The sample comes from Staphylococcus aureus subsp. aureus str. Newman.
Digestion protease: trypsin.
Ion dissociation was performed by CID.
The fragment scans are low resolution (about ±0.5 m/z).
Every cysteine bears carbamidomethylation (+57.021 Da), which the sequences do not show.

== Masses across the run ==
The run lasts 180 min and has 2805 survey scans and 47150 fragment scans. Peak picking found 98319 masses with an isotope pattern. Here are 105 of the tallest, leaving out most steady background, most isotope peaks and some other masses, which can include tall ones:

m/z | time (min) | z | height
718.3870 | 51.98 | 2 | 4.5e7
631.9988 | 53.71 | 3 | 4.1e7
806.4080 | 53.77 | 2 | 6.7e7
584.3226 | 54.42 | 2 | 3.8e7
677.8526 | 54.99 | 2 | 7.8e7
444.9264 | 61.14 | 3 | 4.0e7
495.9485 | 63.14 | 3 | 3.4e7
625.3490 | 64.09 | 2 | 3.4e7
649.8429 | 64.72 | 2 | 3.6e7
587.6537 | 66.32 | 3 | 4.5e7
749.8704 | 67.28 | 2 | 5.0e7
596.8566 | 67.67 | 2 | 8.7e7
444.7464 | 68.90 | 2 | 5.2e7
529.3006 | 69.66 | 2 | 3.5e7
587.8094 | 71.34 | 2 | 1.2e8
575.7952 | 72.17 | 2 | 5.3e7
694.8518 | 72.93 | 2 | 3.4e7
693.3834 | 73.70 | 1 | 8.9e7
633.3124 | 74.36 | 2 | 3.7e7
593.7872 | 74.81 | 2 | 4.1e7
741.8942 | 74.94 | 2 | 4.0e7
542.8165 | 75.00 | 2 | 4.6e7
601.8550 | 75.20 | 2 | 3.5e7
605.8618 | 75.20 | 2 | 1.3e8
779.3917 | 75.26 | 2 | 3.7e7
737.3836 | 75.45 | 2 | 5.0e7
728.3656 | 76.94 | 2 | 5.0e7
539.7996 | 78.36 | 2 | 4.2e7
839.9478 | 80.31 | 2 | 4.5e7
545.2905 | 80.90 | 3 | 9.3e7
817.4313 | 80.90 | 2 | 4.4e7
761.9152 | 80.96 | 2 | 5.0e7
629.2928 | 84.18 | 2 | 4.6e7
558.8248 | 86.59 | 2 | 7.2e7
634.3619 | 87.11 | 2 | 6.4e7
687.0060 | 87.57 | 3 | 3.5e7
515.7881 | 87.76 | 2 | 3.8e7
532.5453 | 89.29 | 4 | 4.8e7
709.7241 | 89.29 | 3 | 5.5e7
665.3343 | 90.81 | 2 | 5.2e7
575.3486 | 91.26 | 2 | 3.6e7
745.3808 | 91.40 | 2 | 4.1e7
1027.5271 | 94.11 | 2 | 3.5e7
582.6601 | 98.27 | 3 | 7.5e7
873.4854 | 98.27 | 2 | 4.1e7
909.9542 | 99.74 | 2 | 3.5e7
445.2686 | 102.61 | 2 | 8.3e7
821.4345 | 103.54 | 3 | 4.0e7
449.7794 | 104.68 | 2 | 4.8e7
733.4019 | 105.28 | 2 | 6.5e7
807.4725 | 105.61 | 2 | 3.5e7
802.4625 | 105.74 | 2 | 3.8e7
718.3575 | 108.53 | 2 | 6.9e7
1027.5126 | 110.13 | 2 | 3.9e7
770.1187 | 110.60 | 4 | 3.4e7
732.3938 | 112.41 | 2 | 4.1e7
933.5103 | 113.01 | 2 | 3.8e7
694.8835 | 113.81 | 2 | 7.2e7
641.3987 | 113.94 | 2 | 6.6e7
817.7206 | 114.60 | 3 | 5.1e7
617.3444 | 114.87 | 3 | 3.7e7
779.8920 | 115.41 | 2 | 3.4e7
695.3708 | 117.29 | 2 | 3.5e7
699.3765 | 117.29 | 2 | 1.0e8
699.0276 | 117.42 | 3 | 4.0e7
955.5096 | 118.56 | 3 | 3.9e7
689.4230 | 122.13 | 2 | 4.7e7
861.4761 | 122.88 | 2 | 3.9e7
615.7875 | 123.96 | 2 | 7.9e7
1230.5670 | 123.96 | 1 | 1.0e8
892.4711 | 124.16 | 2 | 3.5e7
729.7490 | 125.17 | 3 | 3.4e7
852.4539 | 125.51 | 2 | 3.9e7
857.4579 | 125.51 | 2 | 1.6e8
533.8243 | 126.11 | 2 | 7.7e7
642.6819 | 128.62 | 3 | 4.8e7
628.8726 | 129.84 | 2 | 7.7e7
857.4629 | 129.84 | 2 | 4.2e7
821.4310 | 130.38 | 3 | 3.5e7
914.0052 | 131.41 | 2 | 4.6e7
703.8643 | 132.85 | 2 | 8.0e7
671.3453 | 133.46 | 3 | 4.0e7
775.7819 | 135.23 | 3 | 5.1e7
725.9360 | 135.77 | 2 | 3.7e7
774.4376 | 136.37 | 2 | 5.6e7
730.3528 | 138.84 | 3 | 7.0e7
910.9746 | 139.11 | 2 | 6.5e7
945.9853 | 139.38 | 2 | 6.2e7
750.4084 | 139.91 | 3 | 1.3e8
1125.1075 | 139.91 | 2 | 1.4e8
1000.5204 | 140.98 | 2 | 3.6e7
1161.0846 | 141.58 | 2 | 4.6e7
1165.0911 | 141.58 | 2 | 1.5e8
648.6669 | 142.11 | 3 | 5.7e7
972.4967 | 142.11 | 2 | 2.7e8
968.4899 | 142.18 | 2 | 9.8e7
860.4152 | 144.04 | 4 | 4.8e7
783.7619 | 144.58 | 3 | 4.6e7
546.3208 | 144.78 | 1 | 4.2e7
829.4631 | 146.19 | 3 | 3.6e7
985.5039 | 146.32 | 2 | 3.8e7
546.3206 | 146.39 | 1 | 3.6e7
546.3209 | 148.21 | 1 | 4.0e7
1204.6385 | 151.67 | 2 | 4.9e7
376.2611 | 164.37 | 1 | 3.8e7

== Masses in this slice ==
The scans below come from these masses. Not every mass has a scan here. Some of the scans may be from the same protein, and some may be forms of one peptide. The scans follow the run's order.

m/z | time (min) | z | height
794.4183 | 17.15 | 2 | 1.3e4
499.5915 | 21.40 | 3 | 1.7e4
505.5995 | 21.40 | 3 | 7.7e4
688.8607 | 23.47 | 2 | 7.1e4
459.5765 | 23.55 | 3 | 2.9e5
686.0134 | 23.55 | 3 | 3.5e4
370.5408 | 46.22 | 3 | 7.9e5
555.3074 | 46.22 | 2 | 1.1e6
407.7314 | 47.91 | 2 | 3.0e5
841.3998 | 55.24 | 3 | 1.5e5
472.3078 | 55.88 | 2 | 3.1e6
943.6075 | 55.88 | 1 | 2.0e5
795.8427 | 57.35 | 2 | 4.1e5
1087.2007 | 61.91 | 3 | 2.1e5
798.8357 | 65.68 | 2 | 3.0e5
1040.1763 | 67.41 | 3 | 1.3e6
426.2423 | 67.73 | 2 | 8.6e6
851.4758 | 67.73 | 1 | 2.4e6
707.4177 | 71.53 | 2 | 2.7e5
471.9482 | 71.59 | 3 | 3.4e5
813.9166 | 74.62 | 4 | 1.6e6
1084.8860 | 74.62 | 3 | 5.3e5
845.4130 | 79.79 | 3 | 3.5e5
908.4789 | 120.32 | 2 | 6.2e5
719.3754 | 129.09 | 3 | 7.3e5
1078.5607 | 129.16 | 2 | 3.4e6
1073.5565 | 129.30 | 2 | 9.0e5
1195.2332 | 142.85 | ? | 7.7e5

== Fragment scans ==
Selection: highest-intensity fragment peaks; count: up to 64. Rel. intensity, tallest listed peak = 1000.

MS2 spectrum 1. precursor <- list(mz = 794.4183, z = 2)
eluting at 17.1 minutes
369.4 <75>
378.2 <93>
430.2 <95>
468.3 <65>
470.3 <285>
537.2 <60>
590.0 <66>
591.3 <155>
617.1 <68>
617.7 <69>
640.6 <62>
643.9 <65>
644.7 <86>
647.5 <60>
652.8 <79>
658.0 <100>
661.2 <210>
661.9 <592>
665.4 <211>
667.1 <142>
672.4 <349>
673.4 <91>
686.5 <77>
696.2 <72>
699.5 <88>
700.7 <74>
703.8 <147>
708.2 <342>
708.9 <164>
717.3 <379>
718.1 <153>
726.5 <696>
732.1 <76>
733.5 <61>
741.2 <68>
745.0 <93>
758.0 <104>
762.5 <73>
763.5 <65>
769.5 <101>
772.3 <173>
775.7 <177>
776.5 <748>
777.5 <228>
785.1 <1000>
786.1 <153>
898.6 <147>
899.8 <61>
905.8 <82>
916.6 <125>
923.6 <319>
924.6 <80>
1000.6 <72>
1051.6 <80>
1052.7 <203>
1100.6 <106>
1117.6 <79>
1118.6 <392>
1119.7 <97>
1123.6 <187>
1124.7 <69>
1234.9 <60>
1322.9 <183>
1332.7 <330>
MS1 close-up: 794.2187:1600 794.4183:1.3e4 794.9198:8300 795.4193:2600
Annotation:
369.4  y3 +LTK[Label:13C(6)15N(2)]
470.3  y4 +T
672.4  y6 +SD
923.6  y8 +K[Label:13C(6)15N(2)]D
1052.7  y9 +E
1123.6  y10 +A
661.9  y12^2 +AQ
726.5  y13^2 +E
665.4  b6
916.6  b8 +K[Label:13C(6)15N(2)]D
1118.6  b10 +SD
1332.7  b12 +TL
667.1  b12^2
769.5  y7-18
647.5  b6-18
898.6  b8-18
1100.6  b10-18
717.3  b13^2 or y13-18^2
785.1  precursor-18^2
673.4  y6 M+1
924.6  y8 M+1
1119.7  b10 M+1
1124.7  y10 M+1
Ranked matches:
* K[Label:13C(6)15N(2)]EAQAEK[Label:13C(6)15N(2)]DSDTLTK[Label:13C(6)15N(2)] | confident, 99%
Protein: Uncharacterized protein (NWMN_1631, A0A0H3KH29)

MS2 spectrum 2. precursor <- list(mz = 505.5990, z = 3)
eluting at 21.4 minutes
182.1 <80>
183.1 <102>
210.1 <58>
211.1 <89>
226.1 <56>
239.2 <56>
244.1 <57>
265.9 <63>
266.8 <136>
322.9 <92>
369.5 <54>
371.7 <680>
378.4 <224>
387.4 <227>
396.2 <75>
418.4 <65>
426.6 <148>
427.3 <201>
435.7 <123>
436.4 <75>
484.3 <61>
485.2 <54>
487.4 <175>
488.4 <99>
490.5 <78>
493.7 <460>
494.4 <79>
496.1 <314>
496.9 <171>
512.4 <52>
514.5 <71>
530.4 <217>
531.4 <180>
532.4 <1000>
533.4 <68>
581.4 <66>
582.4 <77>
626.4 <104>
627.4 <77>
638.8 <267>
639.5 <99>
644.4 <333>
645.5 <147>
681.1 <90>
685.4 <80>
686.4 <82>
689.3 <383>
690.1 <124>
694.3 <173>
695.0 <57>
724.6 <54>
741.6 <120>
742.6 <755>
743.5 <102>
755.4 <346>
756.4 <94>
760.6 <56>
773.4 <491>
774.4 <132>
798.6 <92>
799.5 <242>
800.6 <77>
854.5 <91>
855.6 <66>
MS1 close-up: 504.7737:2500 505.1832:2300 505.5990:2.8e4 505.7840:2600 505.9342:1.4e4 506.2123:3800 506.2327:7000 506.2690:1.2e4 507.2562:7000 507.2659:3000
Annotation:
532.4  y4
266.8  y4^2
645.5  y5 +L
742.6  y6 +P
371.7  y6^2
493.7  y8^2 +NE
638.8  y10^2 +YQ
689.3  y11^2 +T
239.2  b2 +HT
530.4  b4 +YQ
265.9  b4^2
644.4  b5 +N
322.9  b5^2
773.4  b6 +E
387.4  b6^2
681.1  b11^2
418.4  y3-17
514.5  y4-18
854.5  y7-17
626.4  b5-18
755.4  b6-18
378.4  b6-18^2
211.1  a2
533.4  y4 M+1
743.5  y6 M+1
756.4  b6-18 M+1
774.4  b6 M+1
Ranked matches:
* HTYQNEPLPNR[Label:13C(6)15N(4)]K[Label:13C(6)15N(2)] | confident, 99%
Protein: Uncharacterized protein (NWMN_1631, A0A0H3KH29)

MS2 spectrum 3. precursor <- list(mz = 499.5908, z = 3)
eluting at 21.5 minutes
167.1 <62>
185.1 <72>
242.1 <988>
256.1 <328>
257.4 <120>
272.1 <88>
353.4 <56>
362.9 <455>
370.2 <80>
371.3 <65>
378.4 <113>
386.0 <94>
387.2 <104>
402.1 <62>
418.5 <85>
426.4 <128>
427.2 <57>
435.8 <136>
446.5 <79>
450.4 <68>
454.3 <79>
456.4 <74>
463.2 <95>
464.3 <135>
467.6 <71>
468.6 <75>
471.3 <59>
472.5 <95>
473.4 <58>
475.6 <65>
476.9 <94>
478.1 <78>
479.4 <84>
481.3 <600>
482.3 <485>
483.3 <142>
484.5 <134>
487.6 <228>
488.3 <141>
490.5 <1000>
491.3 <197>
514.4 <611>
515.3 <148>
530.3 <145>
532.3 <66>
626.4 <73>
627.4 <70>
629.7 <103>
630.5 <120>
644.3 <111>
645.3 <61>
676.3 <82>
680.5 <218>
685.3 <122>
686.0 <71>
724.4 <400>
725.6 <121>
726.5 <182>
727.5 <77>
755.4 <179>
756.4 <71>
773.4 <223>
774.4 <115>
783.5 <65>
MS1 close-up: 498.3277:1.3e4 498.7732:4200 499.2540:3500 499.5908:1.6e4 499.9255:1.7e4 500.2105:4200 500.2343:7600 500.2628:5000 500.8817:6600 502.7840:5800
Against scan 2, this peptide measures about 18.02 Da lighter. Recurring here: that scan's b4, b5, b6 and b6^2. Moved by the same mass, divided by the ion's charge: scan 2's y4 to 514.4, y6 to 724.4, y6^2 to 362.9, y10^2 to 629.7, y11^2 to 680.5.
Annotation:
514.4  y4
724.4  y6 +PL
362.9  y6^2
629.7  y10^2
680.5  y11^2 +T
402.1  b3 +HTY
530.3  b4 +Q
644.3  b5 +N
773.4  b6 +E
387.2  b6^2
435.8  b7^2 +P
676.3  b11^2
755.4  b6-18
378.4  b6-18^2
515.3  y4 M+1
645.3  b5 M+1
725.6  y6 M+1
756.4  b6-18 M+1
774.4  b6 M+1
Ranked matches:
* HTYQNEPLPNRK | confident, 99%
Protein: Uncharacterized protein (NWMN_1631, A0A0H3KH29)

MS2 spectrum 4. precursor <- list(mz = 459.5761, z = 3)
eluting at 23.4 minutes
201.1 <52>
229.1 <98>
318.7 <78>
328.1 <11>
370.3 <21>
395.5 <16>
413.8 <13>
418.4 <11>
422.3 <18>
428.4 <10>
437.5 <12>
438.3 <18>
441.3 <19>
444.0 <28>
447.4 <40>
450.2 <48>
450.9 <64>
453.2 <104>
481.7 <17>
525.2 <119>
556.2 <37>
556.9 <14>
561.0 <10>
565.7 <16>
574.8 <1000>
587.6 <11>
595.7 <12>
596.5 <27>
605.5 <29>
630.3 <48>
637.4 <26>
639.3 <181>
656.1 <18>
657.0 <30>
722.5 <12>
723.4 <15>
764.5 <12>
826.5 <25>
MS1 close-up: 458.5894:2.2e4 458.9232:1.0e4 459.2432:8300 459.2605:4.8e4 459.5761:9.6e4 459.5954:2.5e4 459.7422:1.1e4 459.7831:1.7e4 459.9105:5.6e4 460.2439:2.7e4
Annotation:
826.5  y7
525.2  y9^2 +SK[Label:13C(6)15N(2)]
574.8  y10^2 +V
639.3  y11^2 +E
229.1  b2 +VE
201.1  a2
Ranked matches:
* VEVSK[Label:13C(6)15N(2)]PESQAER[Label:13C(6)15N(4)] | confident, 99%
Protein: Uncharacterized protein (NWMN_1631, A0A0H3KH29)

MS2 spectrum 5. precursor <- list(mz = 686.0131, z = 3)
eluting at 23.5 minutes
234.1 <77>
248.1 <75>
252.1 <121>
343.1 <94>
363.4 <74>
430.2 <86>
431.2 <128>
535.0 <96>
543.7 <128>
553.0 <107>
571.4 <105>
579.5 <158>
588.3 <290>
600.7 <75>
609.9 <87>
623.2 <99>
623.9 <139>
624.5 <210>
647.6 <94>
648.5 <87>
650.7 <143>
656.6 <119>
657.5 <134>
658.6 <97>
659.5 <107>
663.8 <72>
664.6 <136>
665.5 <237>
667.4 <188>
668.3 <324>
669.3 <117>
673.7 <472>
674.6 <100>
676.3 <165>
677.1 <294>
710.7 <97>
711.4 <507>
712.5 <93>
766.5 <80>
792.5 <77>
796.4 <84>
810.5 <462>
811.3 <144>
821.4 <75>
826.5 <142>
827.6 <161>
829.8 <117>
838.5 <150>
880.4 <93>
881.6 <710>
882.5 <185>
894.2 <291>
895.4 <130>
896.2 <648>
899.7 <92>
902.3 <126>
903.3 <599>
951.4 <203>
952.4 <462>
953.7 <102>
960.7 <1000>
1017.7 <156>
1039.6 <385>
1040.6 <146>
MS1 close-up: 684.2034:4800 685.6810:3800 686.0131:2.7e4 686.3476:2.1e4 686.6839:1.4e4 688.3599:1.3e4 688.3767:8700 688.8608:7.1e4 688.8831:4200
Annotation:
252.1  y2 +PK[Label:13C(6)15N(2)]
624.5  y5 +NEE
711.4  y6 +S
810.5  y7 +V
1039.6  y10 +SAA
796.4  y15^2
896.2  y17^2 +AQ
960.7  y18^2 +E
665.5  b6
766.5  b7 +T
1017.7  b9 +DK[Label:13C(6)15N(2)]
553.0  b10^2 +S
623.9  b12^2 +AA
673.7  b13^2 +V
838.5  b16^2 +SNE
903.3  b17^2 +E
363.4  y3-18
792.5  y7-18
664.6  b13-18^2
579.5  b11-18^2 or y11-18^2
588.3  y11^2 or b11^2
881.6  y8 or b8
712.5  y6 M+1
811.3  y7 M+1
1040.6  y10 M+1
Ranked matches:
* K[Label:13C(6)15N(2)]EAQAETDK[Label:13C(6)15N(2)]SAAVSNEEPK[Label:13C(6)15N(2)] | confident, 99%
Protein: Uncharacterized protein (NWMN_1631, A0A0H3KH29)

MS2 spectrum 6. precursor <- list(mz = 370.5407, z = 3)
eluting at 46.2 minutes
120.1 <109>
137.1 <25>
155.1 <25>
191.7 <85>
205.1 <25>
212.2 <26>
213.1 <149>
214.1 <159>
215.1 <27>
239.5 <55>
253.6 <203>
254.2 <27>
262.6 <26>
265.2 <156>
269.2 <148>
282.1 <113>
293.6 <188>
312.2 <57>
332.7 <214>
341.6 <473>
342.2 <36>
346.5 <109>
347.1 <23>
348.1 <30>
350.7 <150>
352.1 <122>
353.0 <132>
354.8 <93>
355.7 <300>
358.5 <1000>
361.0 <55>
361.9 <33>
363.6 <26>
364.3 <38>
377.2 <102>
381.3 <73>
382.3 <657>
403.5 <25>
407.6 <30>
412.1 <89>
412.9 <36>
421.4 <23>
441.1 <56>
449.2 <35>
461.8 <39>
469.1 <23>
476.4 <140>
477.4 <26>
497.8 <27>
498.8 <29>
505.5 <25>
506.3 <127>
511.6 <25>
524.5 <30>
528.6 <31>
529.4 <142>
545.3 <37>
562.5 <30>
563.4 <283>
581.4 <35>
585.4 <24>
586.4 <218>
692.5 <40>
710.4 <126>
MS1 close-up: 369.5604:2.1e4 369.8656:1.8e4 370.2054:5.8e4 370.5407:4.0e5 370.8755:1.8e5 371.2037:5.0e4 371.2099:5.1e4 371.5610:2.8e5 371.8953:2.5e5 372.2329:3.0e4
Annotation:
155.1  y1 +K[Label:13C(6)15N(2)]
269.2  y2 +N
382.3  y3 +L
191.7  y3^2
529.4  y4 +F
265.2  y4^2
586.4  y5 +G
293.6  y5^2
358.5  y6^2 +E
581.4  b5
421.4  b7^2 +FL
377.2  b3-18
506.3  b4-18
563.4  b5-18
710.4  b6-18
355.7  b6-18^2
120.1  imm(F)
Ranked matches:
* ER[Label:13C(6)15N(4)]VEGFLNK[Label:13C(6)15N(2)] | confident, 99%
Protein: Uncharacterized protein (NWMN_1631, A0A0H3KH29)

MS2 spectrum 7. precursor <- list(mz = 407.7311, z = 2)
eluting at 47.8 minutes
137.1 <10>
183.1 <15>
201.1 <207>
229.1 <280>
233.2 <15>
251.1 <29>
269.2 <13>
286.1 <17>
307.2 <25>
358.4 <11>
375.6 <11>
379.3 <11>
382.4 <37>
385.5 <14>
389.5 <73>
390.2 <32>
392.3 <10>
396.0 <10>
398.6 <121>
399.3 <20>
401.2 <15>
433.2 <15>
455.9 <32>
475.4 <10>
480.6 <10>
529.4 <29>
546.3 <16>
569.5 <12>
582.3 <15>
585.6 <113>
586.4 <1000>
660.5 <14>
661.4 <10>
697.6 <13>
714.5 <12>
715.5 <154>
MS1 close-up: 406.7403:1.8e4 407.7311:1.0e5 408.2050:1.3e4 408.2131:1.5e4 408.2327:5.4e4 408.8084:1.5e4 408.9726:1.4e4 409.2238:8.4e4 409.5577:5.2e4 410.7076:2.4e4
Relative to scan 6, the neutral mass is about 295.15 Da lighter. Recurring here: that scan's y3, y4 and y5.
Annotation:
382.4  y3 +LNK[Label:13C(6)15N(2)]
529.4  y4 +F
586.4  y5 +G
715.5  y6 +E
229.1  b2 +VE
251.1  y2-18
201.1  a2
398.6  precursor-18^2
Ranked matches:
* VEGFLNK[Label:13C(6)15N(2)] | confident, 99%
Protein: Uncharacterized protein (NWMN_1631, A0A0H3KH29)

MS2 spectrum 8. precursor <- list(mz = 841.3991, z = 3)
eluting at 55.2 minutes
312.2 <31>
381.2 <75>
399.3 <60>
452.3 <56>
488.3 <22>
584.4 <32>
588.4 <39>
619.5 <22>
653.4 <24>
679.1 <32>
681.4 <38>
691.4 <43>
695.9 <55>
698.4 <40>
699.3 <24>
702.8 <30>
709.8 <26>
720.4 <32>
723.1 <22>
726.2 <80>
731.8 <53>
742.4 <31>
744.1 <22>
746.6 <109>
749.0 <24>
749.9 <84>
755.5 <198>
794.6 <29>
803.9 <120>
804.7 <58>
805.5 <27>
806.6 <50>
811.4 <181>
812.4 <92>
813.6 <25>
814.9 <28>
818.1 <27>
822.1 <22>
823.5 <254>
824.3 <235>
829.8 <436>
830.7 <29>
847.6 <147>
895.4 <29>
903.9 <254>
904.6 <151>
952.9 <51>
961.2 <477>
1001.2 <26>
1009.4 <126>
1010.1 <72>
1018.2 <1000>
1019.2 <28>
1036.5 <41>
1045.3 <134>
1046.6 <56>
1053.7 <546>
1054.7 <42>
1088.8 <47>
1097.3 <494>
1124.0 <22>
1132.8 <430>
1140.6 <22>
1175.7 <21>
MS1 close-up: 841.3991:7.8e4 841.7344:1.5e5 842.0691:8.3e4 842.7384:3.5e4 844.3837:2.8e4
Annotation:
619.5  y5
746.6  y13^2
803.9  y14^2 +D
903.9  y16^2 +LS
961.2  y17^2 +N
1018.2  y18^2 +N
1053.7  y19^2 +A
1097.3  y20^2 +S
1132.8  y21^2 +A
488.3  b5
1009.4  y18-18^2
811.4  b8-18
829.8  b16-18^2 or b8
847.6  y7 or y15^2
812.4  b8-18 M+1
Ranked matches:
* EEASANNLSDTSQEAQEVQEAK[Label:13C(6)15N(2)]K[Label:13C(6)15N(2)] | confident, 99%
Protein: Uncharacterized protein (NWMN_1631, A0A0H3KH29)

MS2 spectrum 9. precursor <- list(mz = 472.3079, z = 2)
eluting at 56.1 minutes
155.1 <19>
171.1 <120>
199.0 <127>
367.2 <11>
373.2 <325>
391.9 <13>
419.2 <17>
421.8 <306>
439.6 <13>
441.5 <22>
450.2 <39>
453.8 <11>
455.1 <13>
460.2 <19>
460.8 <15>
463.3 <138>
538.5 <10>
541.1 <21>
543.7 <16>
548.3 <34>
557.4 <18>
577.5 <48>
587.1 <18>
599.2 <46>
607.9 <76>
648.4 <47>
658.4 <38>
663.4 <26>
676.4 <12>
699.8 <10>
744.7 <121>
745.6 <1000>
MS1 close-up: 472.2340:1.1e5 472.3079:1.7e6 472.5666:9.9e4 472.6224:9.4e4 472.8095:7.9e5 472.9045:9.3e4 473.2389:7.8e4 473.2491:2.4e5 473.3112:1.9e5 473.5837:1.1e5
Annotation:
155.1  y1 +K[Label:13C(6)15N(2)]
577.5  y5
745.6  y7 +PA
373.2  y7^2
421.8  y8^2 +P
199.0  b2 +TP
367.2  b4 +PA
676.4  b7 +PVL
658.4  b7-18
171.1  a2
Ranked matches:
* TPPAPVLLK[Label:13C(6)15N(2)] | confident, 99%
Protein: Large ribosomal subunit protein uL11 (rplK, P0A0F1)

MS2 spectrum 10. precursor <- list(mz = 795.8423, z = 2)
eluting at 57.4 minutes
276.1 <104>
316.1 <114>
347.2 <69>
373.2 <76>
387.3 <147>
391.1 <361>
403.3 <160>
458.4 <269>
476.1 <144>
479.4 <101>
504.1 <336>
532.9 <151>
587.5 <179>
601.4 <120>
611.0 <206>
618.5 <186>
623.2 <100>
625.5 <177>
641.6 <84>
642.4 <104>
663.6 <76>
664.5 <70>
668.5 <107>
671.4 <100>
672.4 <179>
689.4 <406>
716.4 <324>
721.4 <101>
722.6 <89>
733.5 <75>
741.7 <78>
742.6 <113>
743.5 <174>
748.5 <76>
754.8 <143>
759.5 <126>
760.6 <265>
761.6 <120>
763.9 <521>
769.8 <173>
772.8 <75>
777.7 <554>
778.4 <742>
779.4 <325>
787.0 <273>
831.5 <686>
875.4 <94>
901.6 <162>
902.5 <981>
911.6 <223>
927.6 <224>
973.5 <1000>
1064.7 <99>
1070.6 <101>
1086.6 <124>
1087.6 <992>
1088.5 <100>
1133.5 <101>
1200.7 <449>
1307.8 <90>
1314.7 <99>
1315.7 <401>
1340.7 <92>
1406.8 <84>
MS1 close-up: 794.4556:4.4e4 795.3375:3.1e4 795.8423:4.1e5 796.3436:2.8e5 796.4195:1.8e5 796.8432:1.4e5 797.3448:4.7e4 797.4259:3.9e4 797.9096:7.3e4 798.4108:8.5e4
Annotation:
387.3  y3 +AMR[Label:13C(6)15N(4)]
458.4  y4 +A
587.5  y5 +E
716.4  y6 +E
831.5  y7 +D
902.5  y8 +A
973.5  y9 +A
1087.6  y10 +N
1200.7  y11 +L
1315.7  y12 +D
276.1  b2 +M[Oxidation]Q
391.1  b3 +D
504.1  b4 +L
618.5  b5 +N
689.4  b6 +A
875.4  b8 +AD
1133.5  b10 +EE
1406.8  b13 +AAM
373.2  b3-18
671.4  b6-18
672.4  b6-17
743.5  b7-17
787.0  precursor-18^2
1088.5  y10 M+1
Ranked matches:
* M[Oxidation]QDLNAADEEAAMR[Label:13C(6)15N(4)] | confident, 99%
Protein: Large ribosomal subunit protein uL11 (rplK, P0A0F1)

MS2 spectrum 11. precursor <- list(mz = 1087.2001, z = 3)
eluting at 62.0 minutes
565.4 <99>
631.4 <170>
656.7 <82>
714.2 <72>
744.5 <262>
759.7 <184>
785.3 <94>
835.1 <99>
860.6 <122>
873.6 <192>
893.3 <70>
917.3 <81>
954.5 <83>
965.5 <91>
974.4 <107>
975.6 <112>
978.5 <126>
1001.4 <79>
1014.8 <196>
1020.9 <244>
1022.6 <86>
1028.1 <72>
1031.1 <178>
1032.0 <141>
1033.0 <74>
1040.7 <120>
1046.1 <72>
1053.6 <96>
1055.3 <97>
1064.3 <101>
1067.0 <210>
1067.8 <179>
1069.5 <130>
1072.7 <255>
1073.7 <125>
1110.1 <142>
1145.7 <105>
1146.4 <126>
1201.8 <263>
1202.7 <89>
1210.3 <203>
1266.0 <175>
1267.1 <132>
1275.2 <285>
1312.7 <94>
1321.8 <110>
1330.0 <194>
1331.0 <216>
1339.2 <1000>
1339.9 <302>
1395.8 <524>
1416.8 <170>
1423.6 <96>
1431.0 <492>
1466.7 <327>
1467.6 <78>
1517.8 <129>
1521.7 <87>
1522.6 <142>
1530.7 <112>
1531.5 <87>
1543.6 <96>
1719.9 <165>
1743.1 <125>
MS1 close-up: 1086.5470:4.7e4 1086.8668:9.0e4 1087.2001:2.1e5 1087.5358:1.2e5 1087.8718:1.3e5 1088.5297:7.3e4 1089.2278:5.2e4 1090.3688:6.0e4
Annotation:
631.4  y5
744.5  y6 +I
873.6  y7 +E
1001.4  y8 +Q
1072.7  y9 +A
1201.8  y10 +E
1416.8  y12 +SQ
1517.8  y13 +T
1719.9  y15 +SD
860.6  y15^2
917.3  y16^2 +L
1067.0  y19^2 +ANN[Deamidated]
1146.4  y21^2 +AS
1275.2  y23^2 +EE
1339.2  y24^2 +K
893.3  y24^3
1395.8  y25^2 +I
1431.0  y26^2 +A
1466.7  y27^2 +A
978.5  y27^3
1040.7  b10
1312.7  b13 +SAN
1543.6  b29^2
565.4  b6-18
1022.6  b10-18 or y18-18^2
1073.7  y9 M+1
1202.7  y10 M+1
Ranked matches:
* AQQAAIKEEASANN[Deamidated]LSDTSQEAQEIQEAKR | likely, 80%
* AQQAAIKEEASAN[Deamidated]NLSDTSQEAQEIQEAKR | unlikely, 10%
Too few site-determining ions to place the modification firmly.
Protein: Uncharacterized protein (NWMN_1631, A0A0H3KH29)

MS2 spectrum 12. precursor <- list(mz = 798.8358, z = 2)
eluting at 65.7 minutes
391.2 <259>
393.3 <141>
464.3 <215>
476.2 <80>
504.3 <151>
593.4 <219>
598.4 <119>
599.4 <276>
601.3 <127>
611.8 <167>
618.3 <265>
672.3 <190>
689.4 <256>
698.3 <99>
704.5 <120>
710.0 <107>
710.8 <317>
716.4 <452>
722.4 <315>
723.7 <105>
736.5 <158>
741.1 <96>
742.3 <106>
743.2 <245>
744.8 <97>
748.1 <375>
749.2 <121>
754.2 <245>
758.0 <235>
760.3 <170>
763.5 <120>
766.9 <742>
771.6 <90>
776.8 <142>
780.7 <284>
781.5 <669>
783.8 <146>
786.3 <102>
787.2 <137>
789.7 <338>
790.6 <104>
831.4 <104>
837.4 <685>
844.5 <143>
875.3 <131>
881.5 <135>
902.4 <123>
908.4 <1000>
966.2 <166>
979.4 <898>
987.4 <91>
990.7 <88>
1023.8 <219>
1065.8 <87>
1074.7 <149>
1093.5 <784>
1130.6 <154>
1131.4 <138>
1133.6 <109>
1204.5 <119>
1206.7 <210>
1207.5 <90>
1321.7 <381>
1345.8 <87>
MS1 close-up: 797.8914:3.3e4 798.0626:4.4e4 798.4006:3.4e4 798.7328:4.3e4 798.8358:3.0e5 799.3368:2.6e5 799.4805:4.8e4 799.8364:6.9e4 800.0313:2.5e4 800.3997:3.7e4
Compared with scan 10, this peptide measures about 5.99 Da heavier. Shared peaks include scan 10's b3, b4, b5, b6, b8 and b10. Shifted by that mass: that scan's y3 to 393.3, y4 to 464.3, y5 to 593.4, y6 to 722.4, y7 to 837.4.
Annotation:
393.3  y3 +AM[Oxidation]R
464.3  y4 +A
593.4  y5 +E
722.4  y6 +E
837.4  y7 +D
908.4  y8 +A
979.4  y9 +A
1093.5  y10 +N
1206.7  y11 +L
1321.7  y12 +D
391.2  b3 +M[Oxidation]QD
504.3  b4 +L
618.3  b5 +N
689.4  b6 +A
760.3  b7 +A
875.3  b8 +D
1133.6  b10 +EE
1204.5  b11 +A
601.3  b5-17
672.3  b6-17
987.4  b9-17
476.2  a4
789.7  precursor-18^2
Ranked matches:
* M[Oxidation]QDLNAADEEAAM[Oxidation]R | confident, 99%
Protein: Large ribosomal subunit protein uL11 (rplK, P0A0F1)

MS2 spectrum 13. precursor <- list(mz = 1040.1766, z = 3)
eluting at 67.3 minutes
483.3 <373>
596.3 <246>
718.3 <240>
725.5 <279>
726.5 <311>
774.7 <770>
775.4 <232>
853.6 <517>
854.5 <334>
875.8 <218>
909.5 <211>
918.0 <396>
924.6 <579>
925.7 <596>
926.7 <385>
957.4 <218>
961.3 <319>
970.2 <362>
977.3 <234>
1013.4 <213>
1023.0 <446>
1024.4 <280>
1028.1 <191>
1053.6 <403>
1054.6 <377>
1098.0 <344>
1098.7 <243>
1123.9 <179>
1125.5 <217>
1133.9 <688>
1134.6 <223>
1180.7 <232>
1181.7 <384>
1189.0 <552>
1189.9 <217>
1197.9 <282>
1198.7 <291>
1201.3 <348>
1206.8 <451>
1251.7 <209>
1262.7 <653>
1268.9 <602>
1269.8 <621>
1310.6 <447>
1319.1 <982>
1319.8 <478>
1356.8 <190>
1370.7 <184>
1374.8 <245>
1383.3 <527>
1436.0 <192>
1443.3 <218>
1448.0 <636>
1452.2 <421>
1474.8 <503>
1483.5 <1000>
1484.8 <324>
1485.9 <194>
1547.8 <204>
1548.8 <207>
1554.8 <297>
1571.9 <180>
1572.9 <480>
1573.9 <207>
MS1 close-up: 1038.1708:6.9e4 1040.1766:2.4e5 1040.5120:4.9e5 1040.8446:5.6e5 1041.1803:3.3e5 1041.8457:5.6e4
Annotation:
483.3  y4
596.3  y5 +I
725.5  y6 +E
853.6  y7 +Q
924.6  y8 +A
1053.6  y9 +E
1181.7  y10 +Q
1484.8  y13 +DTS
1571.9  y14 +S
957.4  y17^2 +NNL
1268.9  y23^2
1206.8  b12
718.3  b14^2 +NN
1547.8  b15 +L
774.7  b15^2
875.8  b17^2 +SD
1098.0  b21^2
1133.9  b22^2 +A
1197.9  b23^2 +Q
1319.1  b25^2 +EI
1251.7  y11-17
1554.8  y14-17
854.5  y7 M+1
1485.9  y13 M+1
1548.8  b15 M+1
Ranked matches:
* AQQAAIK[Label:13C(6)15N(2)]EEASANNLSDTSQEAQEIQEAK[Label:13C(6)15N(2)] | confident, 99%
Protein: Uncharacterized protein (NWMN_1631, A0A0H3KH29)

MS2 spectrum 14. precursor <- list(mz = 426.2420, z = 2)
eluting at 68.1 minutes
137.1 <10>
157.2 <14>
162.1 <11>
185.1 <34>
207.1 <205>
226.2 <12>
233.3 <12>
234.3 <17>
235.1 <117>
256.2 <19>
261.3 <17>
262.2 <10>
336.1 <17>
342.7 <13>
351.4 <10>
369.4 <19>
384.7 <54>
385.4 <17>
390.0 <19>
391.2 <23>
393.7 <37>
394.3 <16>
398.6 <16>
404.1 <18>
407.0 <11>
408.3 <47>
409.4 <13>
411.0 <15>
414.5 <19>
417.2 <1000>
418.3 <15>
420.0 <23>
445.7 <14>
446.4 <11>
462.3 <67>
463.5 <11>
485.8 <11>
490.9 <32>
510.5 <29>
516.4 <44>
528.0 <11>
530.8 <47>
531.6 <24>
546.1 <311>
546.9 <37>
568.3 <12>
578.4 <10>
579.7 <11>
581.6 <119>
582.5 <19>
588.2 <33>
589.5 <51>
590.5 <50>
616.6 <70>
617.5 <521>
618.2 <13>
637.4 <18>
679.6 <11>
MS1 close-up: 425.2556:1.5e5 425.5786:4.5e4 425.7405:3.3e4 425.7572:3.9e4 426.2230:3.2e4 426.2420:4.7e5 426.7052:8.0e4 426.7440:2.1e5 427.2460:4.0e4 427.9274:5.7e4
Annotation:
516.4  y4
617.5  y5 +T
235.1  b2 +SF
207.1  a2
417.2  precursor-18^2
Ranked matches:
* SFTFITK[Label:13C(6)15N(2)] | probable, 90%
Protein: Large ribosomal subunit protein uL11 (rplK, P0A0F1)

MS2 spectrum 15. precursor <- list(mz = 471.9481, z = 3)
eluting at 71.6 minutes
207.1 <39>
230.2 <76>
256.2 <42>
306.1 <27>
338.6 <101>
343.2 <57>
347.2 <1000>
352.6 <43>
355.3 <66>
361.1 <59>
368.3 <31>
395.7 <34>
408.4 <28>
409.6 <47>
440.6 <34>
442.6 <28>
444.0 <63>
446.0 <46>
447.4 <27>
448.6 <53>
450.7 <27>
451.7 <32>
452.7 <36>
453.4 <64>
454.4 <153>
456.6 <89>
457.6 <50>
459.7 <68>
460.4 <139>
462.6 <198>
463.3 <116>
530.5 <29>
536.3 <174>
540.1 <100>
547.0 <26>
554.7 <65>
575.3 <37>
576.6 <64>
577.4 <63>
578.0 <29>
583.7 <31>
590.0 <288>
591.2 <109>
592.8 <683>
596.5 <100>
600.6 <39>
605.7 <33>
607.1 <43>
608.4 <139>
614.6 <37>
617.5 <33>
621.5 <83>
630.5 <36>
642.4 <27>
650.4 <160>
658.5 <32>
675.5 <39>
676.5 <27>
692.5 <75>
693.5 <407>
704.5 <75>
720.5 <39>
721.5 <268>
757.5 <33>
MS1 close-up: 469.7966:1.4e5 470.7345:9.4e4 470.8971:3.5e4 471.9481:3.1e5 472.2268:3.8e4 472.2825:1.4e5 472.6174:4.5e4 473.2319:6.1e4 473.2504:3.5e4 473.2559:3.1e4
Annotation:
256.2  y2 +TK[Label:13C(6)15N(2)]
355.3  y3 +V
596.5  y5 +QL
693.5  y6 +P
347.2  y6^2
536.3  y9^2 +K[Label:13C(6)15N(2)]EI
592.8  y10^2 +L
650.4  y11^2 +D
230.2  b2 +ND
343.2  b3 +L
608.4  b5 +K[Label:13C(6)15N(2)]E
721.5  b6 +I
621.5  b11-18^2
Ranked matches:
* NDLK[Label:13C(6)15N(2)]EIPQLVTK[Label:13C(6)15N(2)] | confident, 99%
Protein: Uncharacterized protein (NWMN_1631, A0A0H3KH29)

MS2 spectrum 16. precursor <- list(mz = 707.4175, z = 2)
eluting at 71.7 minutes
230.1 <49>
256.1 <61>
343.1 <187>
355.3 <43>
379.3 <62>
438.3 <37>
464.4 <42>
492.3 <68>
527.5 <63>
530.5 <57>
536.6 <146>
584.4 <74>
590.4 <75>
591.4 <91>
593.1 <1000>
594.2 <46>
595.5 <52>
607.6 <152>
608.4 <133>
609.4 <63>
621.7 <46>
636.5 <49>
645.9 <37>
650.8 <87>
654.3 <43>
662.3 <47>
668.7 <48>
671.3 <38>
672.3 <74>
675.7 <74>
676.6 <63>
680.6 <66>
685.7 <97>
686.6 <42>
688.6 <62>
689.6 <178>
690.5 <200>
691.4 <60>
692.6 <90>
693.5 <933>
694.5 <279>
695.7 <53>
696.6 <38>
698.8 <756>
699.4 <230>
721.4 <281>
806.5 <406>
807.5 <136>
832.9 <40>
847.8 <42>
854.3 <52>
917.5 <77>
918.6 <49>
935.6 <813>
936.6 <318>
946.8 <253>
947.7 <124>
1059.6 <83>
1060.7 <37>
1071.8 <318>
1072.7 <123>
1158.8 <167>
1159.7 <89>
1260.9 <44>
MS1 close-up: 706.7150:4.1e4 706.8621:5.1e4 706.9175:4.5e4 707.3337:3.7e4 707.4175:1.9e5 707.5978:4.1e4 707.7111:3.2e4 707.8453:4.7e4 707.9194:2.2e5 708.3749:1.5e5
The same neutral mass as scan 15, in a different charge state and at about the same time. Shared peaks include that scan's b5, b6, y2, y3, y6, y9^2, y10^2 and y11^2.
Annotation:
256.1  y2 +TK[Label:13C(6)15N(2)]
355.3  y3 +V
693.5  y6 +PQL
806.5  y7 +I
935.6  y8 +E
1071.8  y9 +K[Label:13C(6)15N(2)]
536.6  y9^2
593.1  y10^2 +L
650.8  y11^2 +D
230.1  b2 +ND
343.1  b3 +L
608.4  b5 +K[Label:13C(6)15N(2)]E
721.4  b6 +I
1059.6  b9 +PQL
1158.8  b10 +V
590.4  b5-18
591.4  b5-17
698.8  precursor-18^2
609.4  b5 M+1
694.5  y6 M+1
807.5  y7 M+1
936.6  y8 M+1
1060.7  b9 M+1
1072.7  y9 M+1
1159.7  b10 M+1
Ranked matches:
* NDLK[Label:13C(6)15N(2)]EIPQLVTK[Label:13C(6)15N(2)] | confident, 99%
Protein: Uncharacterized protein (NWMN_1631, A0A0H3KH29)

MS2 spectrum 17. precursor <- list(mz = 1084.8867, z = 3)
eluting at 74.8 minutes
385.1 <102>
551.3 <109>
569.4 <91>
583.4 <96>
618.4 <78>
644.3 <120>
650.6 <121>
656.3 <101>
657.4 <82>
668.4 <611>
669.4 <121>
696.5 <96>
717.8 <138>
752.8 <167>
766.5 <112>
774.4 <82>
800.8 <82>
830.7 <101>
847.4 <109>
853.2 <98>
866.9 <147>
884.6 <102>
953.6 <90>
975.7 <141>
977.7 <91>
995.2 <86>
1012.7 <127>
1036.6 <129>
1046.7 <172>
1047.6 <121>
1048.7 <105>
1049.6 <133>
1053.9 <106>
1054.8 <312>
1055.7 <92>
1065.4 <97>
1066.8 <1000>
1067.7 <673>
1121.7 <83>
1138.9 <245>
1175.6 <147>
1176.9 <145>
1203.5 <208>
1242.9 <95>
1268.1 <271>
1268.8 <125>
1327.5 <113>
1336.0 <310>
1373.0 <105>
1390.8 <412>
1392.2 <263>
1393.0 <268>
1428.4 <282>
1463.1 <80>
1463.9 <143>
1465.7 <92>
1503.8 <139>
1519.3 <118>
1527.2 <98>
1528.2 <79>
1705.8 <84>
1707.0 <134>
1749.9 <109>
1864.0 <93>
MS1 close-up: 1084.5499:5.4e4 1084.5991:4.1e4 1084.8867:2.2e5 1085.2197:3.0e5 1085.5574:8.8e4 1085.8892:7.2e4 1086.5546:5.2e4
Annotation:
847.4  y7
1046.7  y9 +AQ
1175.6  y10 +E
1390.8  y12 +SQ
1503.8  y13 +I
752.8  y13^2
1705.8  y15 +SD
569.4  y15^3
1138.9  y21^2
1336.0  y24^2 +K[Label:13C(6)15N(2)]EE
1392.2  y25^2 +I
1463.1  y27^2 +AA
1527.2  y28^2 +Q
583.4  b6
977.7  b9 +K[Label:13C(6)15N(2)]EE
717.8  b14^2
774.4  b15^2 +L
1749.9  b17 +SD
975.7  y8 or b19^2
1203.5  y22^2 or b23^2
1268.1  y23^2 or b24^2
1047.6  y9 M+1
Ranked matches:
* AQQAAIK[Label:13C(6)15N(2)]EEASANNLSDISQEAQEVQEAK[Label:13C(6)15N(2)]K[Label:13C(6)15N(2)] | confident, 99%
Protein: Uncharacterized protein (NWMN_1631, A0A0H3KH29)

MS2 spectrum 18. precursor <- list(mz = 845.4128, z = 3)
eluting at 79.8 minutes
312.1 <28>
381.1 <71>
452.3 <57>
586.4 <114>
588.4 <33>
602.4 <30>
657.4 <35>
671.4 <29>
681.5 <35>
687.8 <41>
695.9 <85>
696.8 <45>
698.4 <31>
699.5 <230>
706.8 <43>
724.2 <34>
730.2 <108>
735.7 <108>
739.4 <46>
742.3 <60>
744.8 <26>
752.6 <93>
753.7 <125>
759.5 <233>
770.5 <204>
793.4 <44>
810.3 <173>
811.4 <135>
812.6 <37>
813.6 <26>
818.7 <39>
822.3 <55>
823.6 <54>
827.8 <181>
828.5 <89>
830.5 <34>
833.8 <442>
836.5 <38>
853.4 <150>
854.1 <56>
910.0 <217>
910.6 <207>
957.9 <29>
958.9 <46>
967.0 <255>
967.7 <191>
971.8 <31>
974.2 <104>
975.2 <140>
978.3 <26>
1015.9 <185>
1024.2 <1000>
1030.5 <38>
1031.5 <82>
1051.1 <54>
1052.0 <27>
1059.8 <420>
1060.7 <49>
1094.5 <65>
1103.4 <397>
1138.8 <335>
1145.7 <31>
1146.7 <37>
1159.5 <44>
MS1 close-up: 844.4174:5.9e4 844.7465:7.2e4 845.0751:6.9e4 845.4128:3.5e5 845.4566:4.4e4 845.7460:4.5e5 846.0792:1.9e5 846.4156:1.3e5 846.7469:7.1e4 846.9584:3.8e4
Against scan 17, this peptide measures about 718.42 Da lighter. Shared peaks include scan 17's y13^2 and y21^2. Moved by the same mass: scan 17's b17 to 1031.5 (b10 here).
Annotation:
695.9  y12^2
752.6  y13^2 +I
810.3  y14^2 +D
853.4  y15^2 +S
910.0  y16^2 +L
967.0  y17^2 +N
1024.2  y18^2 +N
1059.8  y19^2 +A
1103.4  y20^2 +S
1138.8  y21^2 +A
759.5  y21^3
1031.5  b10
744.8  b14^2
830.5  y7-17
312.1  b3-18
735.7  y20^3 or b14-18^2
Ranked matches:
* EEASANNLSDISQEAQEVQEAK[Label:13C(6)15N(2)]K[Label:13C(6)15N(2)] | confident, 99%
Protein: Uncharacterized protein (NWMN_1631, A0A0H3KH29)

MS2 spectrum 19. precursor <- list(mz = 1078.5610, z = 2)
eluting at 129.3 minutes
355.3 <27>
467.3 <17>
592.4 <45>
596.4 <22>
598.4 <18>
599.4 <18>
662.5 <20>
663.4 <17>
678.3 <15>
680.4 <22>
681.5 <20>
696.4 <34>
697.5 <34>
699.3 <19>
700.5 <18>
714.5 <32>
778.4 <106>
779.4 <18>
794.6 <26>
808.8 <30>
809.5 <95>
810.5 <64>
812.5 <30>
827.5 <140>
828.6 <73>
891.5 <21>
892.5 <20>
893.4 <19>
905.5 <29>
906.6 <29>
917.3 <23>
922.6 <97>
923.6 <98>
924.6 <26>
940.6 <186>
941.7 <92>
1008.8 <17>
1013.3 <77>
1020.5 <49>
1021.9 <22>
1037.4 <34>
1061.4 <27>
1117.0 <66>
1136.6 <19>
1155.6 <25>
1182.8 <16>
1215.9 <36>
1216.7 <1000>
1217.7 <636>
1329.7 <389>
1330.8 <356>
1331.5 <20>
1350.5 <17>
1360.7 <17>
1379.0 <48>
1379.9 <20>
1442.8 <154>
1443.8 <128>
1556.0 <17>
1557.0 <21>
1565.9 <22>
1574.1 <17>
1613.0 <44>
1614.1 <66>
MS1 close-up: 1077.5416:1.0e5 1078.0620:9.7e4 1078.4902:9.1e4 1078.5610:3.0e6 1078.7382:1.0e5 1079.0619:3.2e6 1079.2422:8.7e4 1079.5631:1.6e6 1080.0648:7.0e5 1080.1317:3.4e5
Annotation:
592.4  y4
778.4  y6 +SV
891.5  y7 +I
1020.5  y8 +E
1216.7  y10 +PV
1329.7  y11 +I
1442.8  y12 +I
1613.0  y14 +GL
906.6  y16^2 +QA
714.5  b7
827.5  b8 +I
940.6  b9 +I
696.4  b7-18
809.5  b8-18
922.6  b9-18
923.6  b9-17
779.4  y6 M+1
828.6  b8 M+1
924.6  b9-17 M+1
941.7  b9 M+1
1217.7  y10 M+1
1330.8  y11 M+1
1443.8  y12 M+1
Ranked matches:
* TQDQAGLIIPVEISVYEDR[Label:13C(6)15N(4)] | confident, 99%
Protein: Large ribosomal subunit protein uL11 (rplK, P0A0F1)

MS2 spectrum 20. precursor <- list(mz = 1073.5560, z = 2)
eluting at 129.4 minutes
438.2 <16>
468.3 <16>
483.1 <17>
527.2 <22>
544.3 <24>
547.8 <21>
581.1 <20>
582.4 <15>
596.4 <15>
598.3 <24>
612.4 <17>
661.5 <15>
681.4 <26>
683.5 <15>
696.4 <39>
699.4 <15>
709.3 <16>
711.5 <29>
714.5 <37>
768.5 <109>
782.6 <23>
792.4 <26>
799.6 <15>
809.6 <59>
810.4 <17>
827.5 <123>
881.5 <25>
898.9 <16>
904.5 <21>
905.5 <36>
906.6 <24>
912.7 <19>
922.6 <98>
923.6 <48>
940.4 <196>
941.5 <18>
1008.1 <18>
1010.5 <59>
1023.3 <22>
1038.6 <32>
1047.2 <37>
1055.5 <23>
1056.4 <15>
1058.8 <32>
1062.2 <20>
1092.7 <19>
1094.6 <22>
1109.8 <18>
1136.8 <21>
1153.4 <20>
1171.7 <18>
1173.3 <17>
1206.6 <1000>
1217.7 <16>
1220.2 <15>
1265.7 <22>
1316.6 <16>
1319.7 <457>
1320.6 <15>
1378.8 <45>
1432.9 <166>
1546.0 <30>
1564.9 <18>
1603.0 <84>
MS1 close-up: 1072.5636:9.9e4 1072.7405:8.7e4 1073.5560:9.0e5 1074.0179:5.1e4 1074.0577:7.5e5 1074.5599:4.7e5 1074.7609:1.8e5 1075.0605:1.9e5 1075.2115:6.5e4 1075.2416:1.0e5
Relative to scan 19, the neutral mass is about 10.01 Da lighter. Recurring here: that scan's b7, b8 and b9. Moved by the same mass: scan 19's y6 to 768.5, y7 to 881.5, y8 to 1010.5, y10 to 1206.6, y11 to 1319.7.
Annotation:
681.4  y5
768.5  y6 +S
881.5  y7 +I
1010.5  y8 +E
1206.6  y10 +PV
1319.7  y11 +I
1432.9  y12 +I
1546.0  y13 +L
1603.0  y14 +G
1023.3  y18^2
544.3  b5
714.5  b7 +GL
827.5  b8 +I
940.4  b9 +I
1136.8  b11 +PV
1265.7  b12 +E
1378.8  b13 +I
527.2  b5-17
696.4  b7-18
809.6  b8-18
922.6  b9-18
941.5  b9 M+1
1320.6  y11 M+1
Ranked matches:
* TQDQAGLIIPVEISVYEDR | confident, 99%
Protein: Large ribosomal subunit protein uL11 (rplK, P0A0F1)

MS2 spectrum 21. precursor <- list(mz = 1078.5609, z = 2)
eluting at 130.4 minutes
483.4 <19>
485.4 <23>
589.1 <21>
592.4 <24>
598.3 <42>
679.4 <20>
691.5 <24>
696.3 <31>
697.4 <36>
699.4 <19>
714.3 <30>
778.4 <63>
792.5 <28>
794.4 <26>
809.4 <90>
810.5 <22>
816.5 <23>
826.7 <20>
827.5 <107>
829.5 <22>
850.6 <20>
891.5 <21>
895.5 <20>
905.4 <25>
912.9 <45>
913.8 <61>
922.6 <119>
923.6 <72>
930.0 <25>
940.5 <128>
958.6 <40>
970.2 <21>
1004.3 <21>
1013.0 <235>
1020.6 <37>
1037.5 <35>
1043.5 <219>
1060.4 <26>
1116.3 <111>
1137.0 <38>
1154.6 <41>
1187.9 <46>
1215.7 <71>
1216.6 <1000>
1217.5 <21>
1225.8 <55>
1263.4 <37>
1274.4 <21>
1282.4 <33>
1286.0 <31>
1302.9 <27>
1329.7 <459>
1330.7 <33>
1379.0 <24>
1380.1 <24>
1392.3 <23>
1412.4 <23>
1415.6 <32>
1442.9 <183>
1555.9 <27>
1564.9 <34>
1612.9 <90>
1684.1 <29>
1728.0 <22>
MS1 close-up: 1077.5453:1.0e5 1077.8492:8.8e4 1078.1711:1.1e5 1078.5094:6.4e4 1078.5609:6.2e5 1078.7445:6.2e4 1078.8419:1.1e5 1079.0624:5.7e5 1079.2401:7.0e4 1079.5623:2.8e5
The same precursor as scan 19. Recurring here: that scan's b9, y4, y6, y7, y10, y11, y12 and y14.
Annotation:
592.4  y4
691.5  y5 +V
778.4  y6 +S
891.5  y7 +I
1216.6  y10 +PVE
1329.7  y11 +I
1442.9  y12 +I
1555.9  y13 +L
1612.9  y14 +G
1684.1  y15 +A
714.3  b7
827.5  b8 +I
940.5  b9 +I
1037.5  b10 +P
1564.9  b15
1728.0  b16 +Y
696.3  b7-18
697.4  b7-17
809.4  b8-18
922.6  b9-18
1217.5  y10 M+1
1330.7  y11 M+1
Ranked matches:
* TQDQAGLIIPVEISVYEDR[Label:13C(6)15N(4)] | confident, 99%
Protein: Large ribosomal subunit protein uL11 (rplK, P0A0F1)

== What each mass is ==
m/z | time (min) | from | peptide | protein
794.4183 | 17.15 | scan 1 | K[Label:13C(6)15N(2)]EAQAEK[Label:13C(6)15N(2)]DSDTLTK[Label:13C(6)15N(2)] | Uncharacterized protein (A0A0H3KH29)
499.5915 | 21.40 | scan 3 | HTYQNEPLPNRK | Uncharacterized protein (A0A0H3KH29)
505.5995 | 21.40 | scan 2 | HTYQNEPLPNR[Label:13C(6)15N(4)]K[Label:13C(6)15N(2)] | Uncharacterized protein (A0A0H3KH29)
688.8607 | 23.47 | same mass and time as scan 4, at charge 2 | VEVSK[Label:13C(6)15N(2)]PESQAER[Label:13C(6)15N(4)] | Uncharacterized protein (A0A0H3KH29)
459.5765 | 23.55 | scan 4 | VEVSK[Label:13C(6)15N(2)]PESQAER[Label:13C(6)15N(4)] | Uncharacterized protein (A0A0H3KH29)
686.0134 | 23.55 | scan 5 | K[Label:13C(6)15N(2)]EAQAETDK[Label:13C(6)15N(2)]SAAVSNEEPK[Label:13C(6)15N(2)] | Uncharacterized protein (A0A0H3KH29)
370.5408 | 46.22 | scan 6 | ER[Label:13C(6)15N(4)]VEGFLNK[Label:13C(6)15N(2)] | Uncharacterized protein (A0A0H3KH29)
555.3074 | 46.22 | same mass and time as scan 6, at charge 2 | ER[Label:13C(6)15N(4)]VEGFLNK[Label:13C(6)15N(2)] | Uncharacterized protein (A0A0H3KH29)
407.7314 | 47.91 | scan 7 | VEGFLNK[Label:13C(6)15N(2)] | Uncharacterized protein (A0A0H3KH29)
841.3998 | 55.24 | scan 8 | EEASANNLSDTSQEAQEVQEAK[Label:13C(6)15N(2)]K[Label:13C(6)15N(2)] | Uncharacterized protein (A0A0H3KH29)
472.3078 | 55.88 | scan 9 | TPPAPVLLK[Label:13C(6)15N(2)] | rplK
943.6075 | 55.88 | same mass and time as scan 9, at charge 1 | TPPAPVLLK[Label:13C(6)15N(2)] | rplK
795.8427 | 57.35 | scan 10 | M[Oxidation]QDLNAADEEAAMR[Label:13C(6)15N(4)] | rplK
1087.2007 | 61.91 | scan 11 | AQQAAIKEEASANN[Deamidated]LSDTSQEAQEIQEAKR (site uncertain) | Uncharacterized protein (A0A0H3KH29)
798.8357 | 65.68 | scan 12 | M[Oxidation]QDLNAADEEAAM[Oxidation]R | rplK
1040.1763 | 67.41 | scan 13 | AQQAAIK[Label:13C(6)15N(2)]EEASANNLSDTSQEAQEIQEAK[Label:13C(6)15N(2)] | Uncharacterized protein (A0A0H3KH29)
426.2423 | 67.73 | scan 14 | SFTFITK[Label:13C(6)15N(2)] | rplK
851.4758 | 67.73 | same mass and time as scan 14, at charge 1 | SFTFITK[Label:13C(6)15N(2)] | rplK
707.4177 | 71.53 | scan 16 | NDLK[Label:13C(6)15N(2)]EIPQLVTK[Label:13C(6)15N(2)] | Uncharacterized protein (A0A0H3KH29)
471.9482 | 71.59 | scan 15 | NDLK[Label:13C(6)15N(2)]EIPQLVTK[Label:13C(6)15N(2)] | Uncharacterized protein (A0A0H3KH29)
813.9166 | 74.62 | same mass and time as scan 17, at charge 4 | AQQAAIK[Label:13C(6)15N(2)]EEASANNLSDISQEAQEVQEAK[Label:13C(6)15N(2)]K[Label:13C(6)15N(2)] | Uncharacterized protein (A0A0H3KH29)
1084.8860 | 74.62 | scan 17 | AQQAAIK[Label:13C(6)15N(2)]EEASANNLSDISQEAQEVQEAK[Label:13C(6)15N(2)]K[Label:13C(6)15N(2)] | Uncharacterized protein (A0A0H3KH29)
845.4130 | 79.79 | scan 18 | EEASANNLSDISQEAQEVQEAK[Label:13C(6)15N(2)]K[Label:13C(6)15N(2)] | Uncharacterized protein (A0A0H3KH29)
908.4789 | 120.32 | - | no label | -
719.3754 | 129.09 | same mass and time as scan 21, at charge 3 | TQDQAGLIIPVEISVYEDR[Label:13C(6)15N(4)] | rplK
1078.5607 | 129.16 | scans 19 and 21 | TQDQAGLIIPVEISVYEDR[Label:13C(6)15N(4)] | rplK
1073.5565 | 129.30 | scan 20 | TQDQAGLIIPVEISVYEDR | rplK
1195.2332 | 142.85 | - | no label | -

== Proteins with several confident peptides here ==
- Scans 1, 2, 3, 4, 5, 6, 7, 8, 11, 13, 15, 16, 17 and 18: 12 peptides of Uncharacterized protein (NWMN_1631, A0A0H3KH29). These scans cover residues 15-26, 84-92, 102-131, 184-202, 215-237, 261-303, 310-321 and 355-366 of its 505 residues.
- Scans 9, 10, 12, 14, 19, 20 and 21: 4 peptides of Large ribosomal subunit protein uL11 (rplK, P0A0F1). These scans cover residues 46-80 and 113-126 of its 140 residues.